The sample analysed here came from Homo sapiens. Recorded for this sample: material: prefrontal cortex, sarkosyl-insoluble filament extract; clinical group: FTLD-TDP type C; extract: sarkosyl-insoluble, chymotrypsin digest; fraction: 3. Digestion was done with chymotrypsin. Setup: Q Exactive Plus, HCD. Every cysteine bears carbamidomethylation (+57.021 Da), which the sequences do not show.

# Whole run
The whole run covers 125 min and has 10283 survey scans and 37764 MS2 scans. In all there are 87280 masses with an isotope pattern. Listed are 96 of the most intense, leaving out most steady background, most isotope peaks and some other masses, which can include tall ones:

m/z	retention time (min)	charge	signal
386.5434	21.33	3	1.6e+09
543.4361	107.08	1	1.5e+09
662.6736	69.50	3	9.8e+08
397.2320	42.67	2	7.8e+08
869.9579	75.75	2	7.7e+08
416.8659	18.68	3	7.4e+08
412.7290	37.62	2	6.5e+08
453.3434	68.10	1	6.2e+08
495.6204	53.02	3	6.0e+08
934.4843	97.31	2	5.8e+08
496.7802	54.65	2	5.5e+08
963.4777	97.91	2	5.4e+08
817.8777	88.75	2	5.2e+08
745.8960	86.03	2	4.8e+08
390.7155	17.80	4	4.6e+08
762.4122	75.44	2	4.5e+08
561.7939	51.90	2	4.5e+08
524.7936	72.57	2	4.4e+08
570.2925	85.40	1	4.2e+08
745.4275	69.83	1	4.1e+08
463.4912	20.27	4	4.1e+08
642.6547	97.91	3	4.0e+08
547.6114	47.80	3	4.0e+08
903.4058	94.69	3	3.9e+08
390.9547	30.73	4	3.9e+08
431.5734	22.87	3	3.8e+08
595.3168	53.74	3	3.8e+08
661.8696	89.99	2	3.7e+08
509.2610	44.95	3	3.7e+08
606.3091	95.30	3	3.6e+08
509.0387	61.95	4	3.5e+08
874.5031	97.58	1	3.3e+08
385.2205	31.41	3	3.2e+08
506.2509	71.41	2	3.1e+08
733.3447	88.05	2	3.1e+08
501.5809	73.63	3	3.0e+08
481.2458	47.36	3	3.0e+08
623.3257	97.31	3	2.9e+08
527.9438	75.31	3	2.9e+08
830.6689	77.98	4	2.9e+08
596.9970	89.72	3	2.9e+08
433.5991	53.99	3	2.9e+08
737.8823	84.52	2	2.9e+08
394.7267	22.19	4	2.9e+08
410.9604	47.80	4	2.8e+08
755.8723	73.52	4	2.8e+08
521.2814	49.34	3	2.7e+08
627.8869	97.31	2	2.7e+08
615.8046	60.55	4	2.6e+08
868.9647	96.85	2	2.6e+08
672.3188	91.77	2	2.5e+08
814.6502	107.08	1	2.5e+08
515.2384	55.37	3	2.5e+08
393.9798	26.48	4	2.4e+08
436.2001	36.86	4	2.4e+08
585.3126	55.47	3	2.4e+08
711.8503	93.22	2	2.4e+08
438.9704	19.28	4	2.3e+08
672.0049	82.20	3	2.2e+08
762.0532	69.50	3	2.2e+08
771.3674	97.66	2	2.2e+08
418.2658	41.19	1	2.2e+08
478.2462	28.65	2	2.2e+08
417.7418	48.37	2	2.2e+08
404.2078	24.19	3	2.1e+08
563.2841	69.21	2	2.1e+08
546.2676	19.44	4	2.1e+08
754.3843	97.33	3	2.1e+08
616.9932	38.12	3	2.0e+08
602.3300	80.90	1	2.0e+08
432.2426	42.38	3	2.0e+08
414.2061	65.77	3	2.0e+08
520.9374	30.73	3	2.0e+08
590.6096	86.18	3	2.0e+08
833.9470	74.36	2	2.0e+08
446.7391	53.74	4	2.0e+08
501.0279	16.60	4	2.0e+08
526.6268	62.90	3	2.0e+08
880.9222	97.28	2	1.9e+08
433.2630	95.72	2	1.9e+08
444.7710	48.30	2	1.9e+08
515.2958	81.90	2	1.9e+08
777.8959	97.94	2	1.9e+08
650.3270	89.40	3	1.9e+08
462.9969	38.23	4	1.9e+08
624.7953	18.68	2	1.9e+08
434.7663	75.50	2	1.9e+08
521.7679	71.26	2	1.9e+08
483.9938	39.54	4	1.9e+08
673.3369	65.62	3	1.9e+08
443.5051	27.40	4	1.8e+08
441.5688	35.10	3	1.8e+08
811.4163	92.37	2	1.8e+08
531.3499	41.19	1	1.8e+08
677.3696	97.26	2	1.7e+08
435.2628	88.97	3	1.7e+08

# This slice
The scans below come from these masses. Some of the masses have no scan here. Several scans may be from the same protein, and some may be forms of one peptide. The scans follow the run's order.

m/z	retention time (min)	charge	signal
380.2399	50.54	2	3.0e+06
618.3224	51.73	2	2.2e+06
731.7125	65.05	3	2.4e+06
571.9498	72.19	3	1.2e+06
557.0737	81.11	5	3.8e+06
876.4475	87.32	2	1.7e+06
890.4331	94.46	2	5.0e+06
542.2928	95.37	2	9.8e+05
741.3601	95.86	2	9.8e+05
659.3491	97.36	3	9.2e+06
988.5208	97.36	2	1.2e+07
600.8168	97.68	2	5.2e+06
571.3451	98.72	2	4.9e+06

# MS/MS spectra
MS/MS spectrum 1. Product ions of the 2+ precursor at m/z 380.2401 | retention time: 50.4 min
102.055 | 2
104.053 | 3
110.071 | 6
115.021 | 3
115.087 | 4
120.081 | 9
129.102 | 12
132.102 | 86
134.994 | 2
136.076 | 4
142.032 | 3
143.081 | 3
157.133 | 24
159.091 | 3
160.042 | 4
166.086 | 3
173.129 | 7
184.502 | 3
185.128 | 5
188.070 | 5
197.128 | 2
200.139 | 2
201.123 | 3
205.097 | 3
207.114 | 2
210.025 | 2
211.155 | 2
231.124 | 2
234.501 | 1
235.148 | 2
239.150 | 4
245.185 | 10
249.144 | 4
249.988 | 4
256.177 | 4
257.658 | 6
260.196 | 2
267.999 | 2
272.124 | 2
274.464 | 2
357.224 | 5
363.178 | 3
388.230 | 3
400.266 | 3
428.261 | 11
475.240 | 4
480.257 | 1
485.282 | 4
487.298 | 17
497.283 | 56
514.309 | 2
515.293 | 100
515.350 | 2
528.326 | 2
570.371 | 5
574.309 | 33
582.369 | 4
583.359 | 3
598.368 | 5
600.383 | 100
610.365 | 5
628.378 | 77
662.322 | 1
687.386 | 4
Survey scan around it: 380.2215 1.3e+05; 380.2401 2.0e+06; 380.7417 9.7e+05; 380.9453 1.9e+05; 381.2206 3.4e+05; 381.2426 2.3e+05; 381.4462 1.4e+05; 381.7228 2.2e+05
Candidate peptides:
1) RVTASLL - 0.80
2) something unlisted - 0.20
Labelled peaks:
y1	132.102
internal VT-CO	173.129
internal VT	201.123
b2-NH3	239.150
y2	245.185
b5-H2O²⁺	249.144
b2	256.177
b3	357.224
a4	400.266
b4	428.261
a5	487.298
b5-H2O	497.283
b5	515.293
a6	600.383
b6-H2O	610.365
b6	628.378

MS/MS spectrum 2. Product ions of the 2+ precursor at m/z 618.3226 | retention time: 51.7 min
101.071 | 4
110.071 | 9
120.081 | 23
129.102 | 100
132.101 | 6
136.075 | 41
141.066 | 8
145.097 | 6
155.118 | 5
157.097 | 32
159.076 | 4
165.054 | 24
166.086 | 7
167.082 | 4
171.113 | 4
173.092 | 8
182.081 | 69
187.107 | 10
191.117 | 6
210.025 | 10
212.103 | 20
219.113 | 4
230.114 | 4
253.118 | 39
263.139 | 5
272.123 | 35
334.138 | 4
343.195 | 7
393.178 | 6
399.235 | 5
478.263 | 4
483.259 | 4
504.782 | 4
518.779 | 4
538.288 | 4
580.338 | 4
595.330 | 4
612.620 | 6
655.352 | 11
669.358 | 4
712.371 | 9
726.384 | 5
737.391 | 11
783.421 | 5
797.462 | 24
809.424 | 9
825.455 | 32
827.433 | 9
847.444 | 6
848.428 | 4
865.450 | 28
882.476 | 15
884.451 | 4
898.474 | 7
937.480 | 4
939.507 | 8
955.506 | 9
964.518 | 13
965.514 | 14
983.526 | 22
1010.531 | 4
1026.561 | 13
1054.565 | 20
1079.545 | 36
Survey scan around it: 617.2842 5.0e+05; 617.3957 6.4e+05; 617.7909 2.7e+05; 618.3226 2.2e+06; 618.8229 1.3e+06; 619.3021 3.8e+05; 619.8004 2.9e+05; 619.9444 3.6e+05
Candidate peptides:
1) GVDVQRGIGTAY - 0.99
Labelled peaks:
immonium Q	101.071
a2	129.102
immonium Y	136.075
internal GT-H2O	141.066
internal TA-CO	145.097
b2	157.097
internal GT	159.076
internal GI	171.113
internal TA	173.092
y1	182.081
internal GTA-H2O	212.103
internal GTA	230.114
y2	253.118
b3	272.123
internal IGTA	343.195
y4-H2O	393.178
b10-H2O²⁺	483.259
b11-H2O²⁺	518.779
b6	655.352
b7	712.371
y7	737.391
a8	797.462
b8	825.455
y8-H2O	847.444
y8-NH3	848.428
y8	865.450
b9	882.476
y9	964.518
b10-H2O	965.514
b10	983.526
a11	1026.561
b11	1054.565
y10	1079.545

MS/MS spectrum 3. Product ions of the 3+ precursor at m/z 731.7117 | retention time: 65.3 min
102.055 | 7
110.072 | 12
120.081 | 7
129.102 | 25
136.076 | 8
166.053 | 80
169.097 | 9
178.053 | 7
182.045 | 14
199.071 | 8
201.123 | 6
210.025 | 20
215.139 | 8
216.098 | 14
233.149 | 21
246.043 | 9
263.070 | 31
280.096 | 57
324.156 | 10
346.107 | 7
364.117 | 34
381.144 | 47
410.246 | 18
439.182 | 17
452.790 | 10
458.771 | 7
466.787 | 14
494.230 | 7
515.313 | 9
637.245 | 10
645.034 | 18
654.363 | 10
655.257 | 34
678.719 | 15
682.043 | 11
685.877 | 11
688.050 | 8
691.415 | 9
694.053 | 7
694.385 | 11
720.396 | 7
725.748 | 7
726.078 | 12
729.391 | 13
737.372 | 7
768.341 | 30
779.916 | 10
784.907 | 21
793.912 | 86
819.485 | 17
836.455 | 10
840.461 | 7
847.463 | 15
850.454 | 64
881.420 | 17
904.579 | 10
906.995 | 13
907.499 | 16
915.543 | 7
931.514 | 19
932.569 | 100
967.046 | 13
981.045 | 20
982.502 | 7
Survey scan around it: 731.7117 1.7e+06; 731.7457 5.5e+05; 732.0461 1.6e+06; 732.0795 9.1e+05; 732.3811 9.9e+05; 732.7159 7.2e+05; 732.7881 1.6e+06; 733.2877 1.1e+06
Candidate peptides: no peptide assigned

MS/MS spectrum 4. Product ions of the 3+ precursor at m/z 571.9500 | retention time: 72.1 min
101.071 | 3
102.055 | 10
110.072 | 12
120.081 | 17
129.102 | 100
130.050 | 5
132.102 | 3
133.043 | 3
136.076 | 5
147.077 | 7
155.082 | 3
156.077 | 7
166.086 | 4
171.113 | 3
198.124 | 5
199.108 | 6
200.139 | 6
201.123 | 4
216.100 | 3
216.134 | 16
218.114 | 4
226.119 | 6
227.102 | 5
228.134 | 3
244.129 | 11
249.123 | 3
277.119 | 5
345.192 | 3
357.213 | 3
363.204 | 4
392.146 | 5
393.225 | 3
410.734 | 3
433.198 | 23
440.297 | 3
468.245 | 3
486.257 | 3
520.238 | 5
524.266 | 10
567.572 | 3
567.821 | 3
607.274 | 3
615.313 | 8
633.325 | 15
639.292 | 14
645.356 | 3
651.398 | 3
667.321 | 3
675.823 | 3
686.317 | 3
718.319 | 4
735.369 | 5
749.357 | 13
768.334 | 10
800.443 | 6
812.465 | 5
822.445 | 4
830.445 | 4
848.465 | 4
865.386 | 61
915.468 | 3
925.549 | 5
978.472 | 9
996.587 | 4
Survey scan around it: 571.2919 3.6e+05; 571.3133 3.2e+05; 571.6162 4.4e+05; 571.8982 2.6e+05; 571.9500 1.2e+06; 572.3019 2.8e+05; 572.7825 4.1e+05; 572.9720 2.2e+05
Candidate peptides:
1) SKFEDKLPEDMARF via the M+1 peak - 0.99
Labelled peaks:
immonium E	102.055
immonium F	120.081
y1	166.086
b2-H2O	198.124
b2-NH3	199.108
b2	216.134
internal PE	227.102
internal DK	244.129
internal FE-CO	249.123
internal FE	277.119
b3-H2O	345.192
internal DKL	357.213
b3	363.204
internal FED	392.146
y3	393.225
y7²⁺	433.198
internal EDKL	486.257
internal KFED	520.238
y4	524.266
b5	607.274
y5	639.292
y11²⁺	675.823
b6	735.369
y12²⁺	749.357
y6	768.334
b7-H2O	830.445
y7	865.386
y8	978.472

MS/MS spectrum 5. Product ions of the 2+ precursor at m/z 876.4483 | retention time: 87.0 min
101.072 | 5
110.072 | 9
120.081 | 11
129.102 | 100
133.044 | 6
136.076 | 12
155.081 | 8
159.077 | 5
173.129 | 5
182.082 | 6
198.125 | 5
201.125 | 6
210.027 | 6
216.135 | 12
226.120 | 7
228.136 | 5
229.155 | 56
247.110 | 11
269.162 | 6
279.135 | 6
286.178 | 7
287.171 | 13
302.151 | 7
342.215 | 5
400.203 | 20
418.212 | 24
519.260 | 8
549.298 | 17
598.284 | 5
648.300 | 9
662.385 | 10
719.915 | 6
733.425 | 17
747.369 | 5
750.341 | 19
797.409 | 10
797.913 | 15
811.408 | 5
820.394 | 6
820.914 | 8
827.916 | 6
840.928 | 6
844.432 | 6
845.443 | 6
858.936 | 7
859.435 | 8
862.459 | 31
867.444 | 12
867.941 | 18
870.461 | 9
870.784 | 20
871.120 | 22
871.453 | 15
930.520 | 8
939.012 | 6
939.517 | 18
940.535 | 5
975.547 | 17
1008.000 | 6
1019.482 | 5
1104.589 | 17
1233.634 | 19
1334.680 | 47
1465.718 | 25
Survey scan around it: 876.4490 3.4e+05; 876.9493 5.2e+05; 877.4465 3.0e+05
Candidate peptides:
1) ASKMTEELEALRSSSL - 0.99
Labelled peaks:
b2	159.077
internal SK-H2O	198.125
y2-H2O	201.125
internal SK	216.135
b3-H2O	269.162
b3	287.171
b4-H2O	400.203
b4	418.212
b5	519.260
y5	549.298
b6	648.300
y6	662.385
y7	733.425
y14²⁺	797.409
y14²⁺ isotope	797.913
y15²⁺	840.928
y8-NH3	845.443
y8	862.459
prec-H2O²⁺	867.444
prec-NH3²⁺	867.941
y9	975.547
b9	1019.482
y10	1104.589
y11	1233.634
y12	1334.680
y13	1465.718

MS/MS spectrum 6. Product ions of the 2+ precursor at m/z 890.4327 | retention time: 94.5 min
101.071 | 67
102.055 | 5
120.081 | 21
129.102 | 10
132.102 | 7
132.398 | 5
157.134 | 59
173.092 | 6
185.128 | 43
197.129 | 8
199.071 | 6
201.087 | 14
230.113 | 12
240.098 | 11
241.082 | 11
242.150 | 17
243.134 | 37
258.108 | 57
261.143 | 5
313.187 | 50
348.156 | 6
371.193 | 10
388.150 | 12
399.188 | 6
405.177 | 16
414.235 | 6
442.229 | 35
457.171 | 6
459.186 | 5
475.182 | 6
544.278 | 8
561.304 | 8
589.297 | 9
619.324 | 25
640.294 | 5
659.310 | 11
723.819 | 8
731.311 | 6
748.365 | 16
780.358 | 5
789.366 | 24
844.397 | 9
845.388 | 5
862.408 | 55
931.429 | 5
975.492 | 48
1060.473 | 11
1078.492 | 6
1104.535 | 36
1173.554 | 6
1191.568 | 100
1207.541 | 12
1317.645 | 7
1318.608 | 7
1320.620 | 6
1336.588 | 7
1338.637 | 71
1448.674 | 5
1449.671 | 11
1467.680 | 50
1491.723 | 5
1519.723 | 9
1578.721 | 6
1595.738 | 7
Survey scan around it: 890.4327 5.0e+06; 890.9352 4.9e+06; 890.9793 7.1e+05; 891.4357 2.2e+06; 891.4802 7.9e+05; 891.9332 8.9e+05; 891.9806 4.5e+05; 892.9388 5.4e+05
Candidate peptides:
1) ALQEFSELNERMAEL - 0.99
Labelled peaks:
immonium Q	101.071
immonium E	102.055
immonium F	120.081
y1	132.102
a2	157.134
internal AE-CO	173.092
b2	185.128
internal AE	201.087
internal QE-CO	230.113
internal QE-H2O	240.098
internal LQ	242.150
y2-H2O	243.134
internal QE	258.108
y2	261.143
b3	313.187
internal LQE	371.193
internal QEF	405.177
a4	414.235
b4	442.229
a5	561.304
b5	589.297
y5	619.324
y6	748.365
y13-H2O²⁺	789.366
y7-H2O	844.397
y7-NH3	845.388
y7	862.408
y8	975.492
y9	1104.535
y10-H2O	1173.554
y10	1191.568
b11	1317.645
y11-H2O	1320.620
y11	1338.637
b12	1448.674
y12-H2O	1449.671
y12	1467.680
a13	1491.723
b13	1519.723
y13-NH3	1578.721
y13	1595.738

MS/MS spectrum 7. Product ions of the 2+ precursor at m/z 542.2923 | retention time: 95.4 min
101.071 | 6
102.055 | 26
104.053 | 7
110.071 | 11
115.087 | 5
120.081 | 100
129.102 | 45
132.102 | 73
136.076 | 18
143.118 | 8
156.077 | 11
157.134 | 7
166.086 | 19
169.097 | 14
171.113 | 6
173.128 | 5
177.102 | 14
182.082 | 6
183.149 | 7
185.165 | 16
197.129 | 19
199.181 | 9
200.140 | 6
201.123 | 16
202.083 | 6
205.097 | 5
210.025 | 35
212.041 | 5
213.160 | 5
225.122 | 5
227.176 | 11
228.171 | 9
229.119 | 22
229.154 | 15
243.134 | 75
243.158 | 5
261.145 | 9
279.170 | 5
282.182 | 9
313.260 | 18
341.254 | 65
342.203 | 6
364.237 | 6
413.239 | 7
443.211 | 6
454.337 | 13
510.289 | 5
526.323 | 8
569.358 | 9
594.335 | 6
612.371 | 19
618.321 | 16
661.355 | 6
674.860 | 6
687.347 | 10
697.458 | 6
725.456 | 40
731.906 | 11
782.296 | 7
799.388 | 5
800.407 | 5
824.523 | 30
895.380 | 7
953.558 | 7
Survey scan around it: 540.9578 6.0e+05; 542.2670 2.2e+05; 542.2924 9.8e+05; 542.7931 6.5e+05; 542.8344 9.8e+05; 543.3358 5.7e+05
Candidate peptides: unidentified

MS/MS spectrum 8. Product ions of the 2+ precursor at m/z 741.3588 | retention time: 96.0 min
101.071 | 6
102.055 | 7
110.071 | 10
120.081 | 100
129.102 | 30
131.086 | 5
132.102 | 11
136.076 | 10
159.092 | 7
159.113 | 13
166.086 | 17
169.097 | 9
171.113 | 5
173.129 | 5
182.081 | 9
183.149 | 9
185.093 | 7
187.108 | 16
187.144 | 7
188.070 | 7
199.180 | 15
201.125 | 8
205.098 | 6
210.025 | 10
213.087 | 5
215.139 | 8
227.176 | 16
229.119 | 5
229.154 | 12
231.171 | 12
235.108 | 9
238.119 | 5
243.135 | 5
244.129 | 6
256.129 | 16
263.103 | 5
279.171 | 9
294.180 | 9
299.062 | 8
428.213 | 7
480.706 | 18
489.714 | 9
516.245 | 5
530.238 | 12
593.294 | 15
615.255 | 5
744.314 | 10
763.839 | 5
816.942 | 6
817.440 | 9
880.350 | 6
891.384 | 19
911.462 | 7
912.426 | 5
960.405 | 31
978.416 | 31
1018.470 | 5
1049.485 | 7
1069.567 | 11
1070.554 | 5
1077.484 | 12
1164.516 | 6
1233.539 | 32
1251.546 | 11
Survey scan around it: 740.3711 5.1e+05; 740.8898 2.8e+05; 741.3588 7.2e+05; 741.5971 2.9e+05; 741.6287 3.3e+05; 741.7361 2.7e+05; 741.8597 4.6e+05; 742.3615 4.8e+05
Candidate peptides:
1) DLRDDEFSVSSVL - 0.99
Labelled peaks:
immonium E	102.055
immonium F	120.081
y1	132.102
internal SV-CO	159.113
internal SV-H2O	169.097
internal SV	187.108
a2	201.125
b2	229.119
y2	231.171
internal FS	235.108
b8-H2O²⁺	480.706
b8²⁺	489.714
b9-H2O²⁺	530.238
b6	744.314
b7	891.384
b8-H2O	960.405
b8	978.416
a9	1049.485
b9	1077.484
b10	1164.516
b11-H2O	1233.539
b11	1251.546

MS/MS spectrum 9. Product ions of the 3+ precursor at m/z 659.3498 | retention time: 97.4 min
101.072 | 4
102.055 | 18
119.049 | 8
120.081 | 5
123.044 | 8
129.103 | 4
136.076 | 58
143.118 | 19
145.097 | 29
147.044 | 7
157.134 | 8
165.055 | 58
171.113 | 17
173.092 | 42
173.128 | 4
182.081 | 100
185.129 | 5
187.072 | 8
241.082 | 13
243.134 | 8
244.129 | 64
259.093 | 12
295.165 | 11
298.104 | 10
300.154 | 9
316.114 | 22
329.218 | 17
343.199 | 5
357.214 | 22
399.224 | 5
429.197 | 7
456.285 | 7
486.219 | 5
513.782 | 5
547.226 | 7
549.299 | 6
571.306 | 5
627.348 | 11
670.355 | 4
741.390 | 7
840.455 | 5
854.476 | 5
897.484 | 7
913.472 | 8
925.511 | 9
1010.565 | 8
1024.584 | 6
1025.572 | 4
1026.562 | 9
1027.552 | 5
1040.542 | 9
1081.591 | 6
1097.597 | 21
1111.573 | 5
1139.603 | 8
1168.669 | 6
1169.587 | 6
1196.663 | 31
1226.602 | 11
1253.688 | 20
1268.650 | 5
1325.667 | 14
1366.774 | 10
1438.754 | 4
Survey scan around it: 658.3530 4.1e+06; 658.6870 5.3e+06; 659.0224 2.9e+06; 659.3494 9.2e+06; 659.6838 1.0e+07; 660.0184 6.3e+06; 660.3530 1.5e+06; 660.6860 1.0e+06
Candidate peptides:
1) TAAIVDADRIAVGLEEGLY - 0.99
Labelled peaks:
immonium E	102.055
immonium Y	136.076
internal AV-CO	143.118
a2	145.097
internal AI-CO	157.134
internal AV	171.113
b2	173.092
y1	182.081
internal AI	185.129
internal DA	187.072
internal EE-H2O	241.082
internal LE	243.134
b3	244.129
internal EE	259.093
y2	295.165
internal EEG-H2O	298.104
internal GLE	300.154
internal EEG	316.114
a4	329.218
b4	357.214
internal AIVD	399.224
internal GLEE	429.197
b5	456.285
b10²⁺	513.782
b11²⁺	549.299
b6	571.306
b13²⁺	627.348
b9	913.472
b10	1026.562
b11	1097.597
a12	1168.669
b12	1196.663
b13	1253.688
b14	1366.774

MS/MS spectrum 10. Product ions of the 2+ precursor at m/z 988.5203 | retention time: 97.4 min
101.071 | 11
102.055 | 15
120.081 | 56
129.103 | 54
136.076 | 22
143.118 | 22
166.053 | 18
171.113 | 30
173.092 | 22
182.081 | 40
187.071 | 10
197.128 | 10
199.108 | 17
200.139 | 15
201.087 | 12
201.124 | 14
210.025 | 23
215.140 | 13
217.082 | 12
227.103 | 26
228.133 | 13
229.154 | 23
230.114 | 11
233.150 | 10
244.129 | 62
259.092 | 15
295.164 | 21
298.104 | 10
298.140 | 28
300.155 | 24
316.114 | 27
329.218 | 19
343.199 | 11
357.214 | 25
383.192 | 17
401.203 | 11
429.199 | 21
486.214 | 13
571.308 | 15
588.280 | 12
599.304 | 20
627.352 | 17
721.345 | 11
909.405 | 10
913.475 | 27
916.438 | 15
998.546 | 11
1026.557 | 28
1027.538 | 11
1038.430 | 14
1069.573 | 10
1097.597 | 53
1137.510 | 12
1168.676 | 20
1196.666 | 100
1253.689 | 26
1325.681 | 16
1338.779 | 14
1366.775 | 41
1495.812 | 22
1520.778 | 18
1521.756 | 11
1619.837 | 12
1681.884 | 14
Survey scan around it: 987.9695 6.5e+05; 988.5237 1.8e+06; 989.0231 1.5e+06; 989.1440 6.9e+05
The same neutral mass as scan 9, at another charge and at about the same time. Recurring here: scan 9's b10, b11, b12, b13, b13²⁺, b14, y1 and y2.
Candidate peptides:
1) TAAIVDADRIAVGLEEGLY - 0.99
Labelled peaks:
immonium E	102.055
immonium Y	136.076
internal AV-CO	143.118
internal AV	171.113
b2	173.092
y1	182.081
internal DA	187.071
internal AVG	228.133
b3	244.129
internal EE	259.092
y2	295.164
internal EEG-H2O	298.104
internal GLE	300.155
internal EEG	316.114
a4	329.218
b4	357.214
internal GLEE	429.199
b6	571.308
b13²⁺	627.352
b9	913.475
b10	1026.557
b11	1097.597
a12	1168.676
b12	1196.666
b13	1253.689
a14	1338.779
b14	1366.775
b15	1495.812
y14	1520.778
y15	1619.837
b17	1681.884

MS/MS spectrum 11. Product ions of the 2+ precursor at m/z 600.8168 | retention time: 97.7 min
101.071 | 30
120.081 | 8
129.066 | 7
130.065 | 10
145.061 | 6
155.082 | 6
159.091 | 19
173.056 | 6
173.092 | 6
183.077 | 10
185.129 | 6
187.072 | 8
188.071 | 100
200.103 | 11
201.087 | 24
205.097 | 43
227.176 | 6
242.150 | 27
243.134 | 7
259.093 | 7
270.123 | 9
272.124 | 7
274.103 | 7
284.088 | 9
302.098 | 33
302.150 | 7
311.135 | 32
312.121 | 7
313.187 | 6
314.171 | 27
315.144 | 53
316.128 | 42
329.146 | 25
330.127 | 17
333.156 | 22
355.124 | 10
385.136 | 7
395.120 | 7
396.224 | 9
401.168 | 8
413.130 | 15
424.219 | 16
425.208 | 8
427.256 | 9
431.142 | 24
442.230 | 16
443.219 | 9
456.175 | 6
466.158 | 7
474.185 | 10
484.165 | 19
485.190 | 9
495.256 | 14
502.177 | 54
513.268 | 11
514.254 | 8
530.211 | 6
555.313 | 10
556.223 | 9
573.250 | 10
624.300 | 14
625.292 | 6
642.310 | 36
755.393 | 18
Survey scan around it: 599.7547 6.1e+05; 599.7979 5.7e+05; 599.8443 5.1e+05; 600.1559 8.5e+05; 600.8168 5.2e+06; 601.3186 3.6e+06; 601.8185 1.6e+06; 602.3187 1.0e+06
Candidate peptides:
1) EAQIAEIIQW - 0.99
Labelled peaks:
immonium Q	101.071
immonium W	159.091
a2	173.092
b2-H2O	183.077
b2	201.087
y1	205.097
b3-H2O	311.135
b3-NH3	312.121
internal AQI	313.187
internal IAE	314.171
y2-H2O	315.144
y2-NH3	316.128
b3	329.146
y2	333.156
b4-H2O	424.219
b4-NH3	425.208
internal IAEI	427.256
b4	442.230
b5-H2O	495.256
b5	513.268
b6-H2O	624.300
b6	642.310
b7	755.393

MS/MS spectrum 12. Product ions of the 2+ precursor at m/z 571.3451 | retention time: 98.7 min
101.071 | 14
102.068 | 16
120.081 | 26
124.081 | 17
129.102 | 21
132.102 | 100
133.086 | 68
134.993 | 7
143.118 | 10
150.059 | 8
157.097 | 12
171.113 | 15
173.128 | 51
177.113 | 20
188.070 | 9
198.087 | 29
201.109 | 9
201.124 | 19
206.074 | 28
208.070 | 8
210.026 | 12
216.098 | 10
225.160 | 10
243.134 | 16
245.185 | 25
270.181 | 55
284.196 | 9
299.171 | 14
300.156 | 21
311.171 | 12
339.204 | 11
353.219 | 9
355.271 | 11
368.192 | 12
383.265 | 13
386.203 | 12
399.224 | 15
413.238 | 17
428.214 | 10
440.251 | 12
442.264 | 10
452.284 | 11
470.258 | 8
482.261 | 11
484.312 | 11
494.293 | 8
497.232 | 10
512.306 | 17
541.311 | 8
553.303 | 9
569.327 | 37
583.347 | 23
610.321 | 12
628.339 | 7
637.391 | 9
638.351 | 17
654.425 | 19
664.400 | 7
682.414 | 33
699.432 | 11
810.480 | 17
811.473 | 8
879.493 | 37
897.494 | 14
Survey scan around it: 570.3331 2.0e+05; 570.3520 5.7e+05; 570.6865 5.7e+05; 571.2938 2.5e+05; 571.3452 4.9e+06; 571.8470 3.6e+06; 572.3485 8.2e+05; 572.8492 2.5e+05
Candidate peptides:
1) VGILEGLQSIL - 0.99
Labelled peaks:
immonium Q	101.071
a2	129.102
y1	132.102
b2	157.097
y2	245.185
b3	270.181
internal GIL	284.196
internal GLQ	299.171
internal LEG	300.156
a4	355.271
b4	383.265
internal GLQS	386.203
internal GILE	413.238
internal EGLQ	428.214
y4-H2O	442.264
a5	484.312
b5-H2O	494.293
b5	512.306
b6	569.327
b7-H2O	664.400
b7	682.414
b8	810.480
b9-H2O	879.493
b9	897.494

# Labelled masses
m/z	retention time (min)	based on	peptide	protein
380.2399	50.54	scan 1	RVTASLL (uncertain)	CDC42BPB, if the peptide is right
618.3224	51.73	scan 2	GVDVQRGIGTAY	CDC42BPB
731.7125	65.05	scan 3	unknown	-
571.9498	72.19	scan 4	SKFEDKLPEDMARF via the M+1 peak	CDC42BPB
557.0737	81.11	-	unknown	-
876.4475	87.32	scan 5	ASKMTEELEALRSSSL	CDC42BPB
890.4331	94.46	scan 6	ALQEFSELNERMAEL	CDC42BPB
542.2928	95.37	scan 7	unknown	-
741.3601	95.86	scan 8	DLRDDEFSVSSVL	CDC42BPB
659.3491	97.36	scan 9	TAAIVDADRIAVGLEEGLY	CDC42BPB
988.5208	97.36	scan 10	TAAIVDADRIAVGLEEGLY	CDC42BPB
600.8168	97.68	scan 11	EAQIAEIIQW	CDC42BPB
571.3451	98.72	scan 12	VGILEGLQSIL	CDC42BPB

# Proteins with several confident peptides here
- Scans 2, 4, 5, 6, 8, 9, 10, 11 and 12: 8 peptides of Serine/threonine-protein kinase MRCK beta (CDC42BPB, Q9Y5S2). These scans cover residues 166-179, 573-587, 815-824, 839-854, 1087-1098, 1148-1160, 1206-1216 and 1245-1263 of its 1711 residues. Scan 1 may belong here too.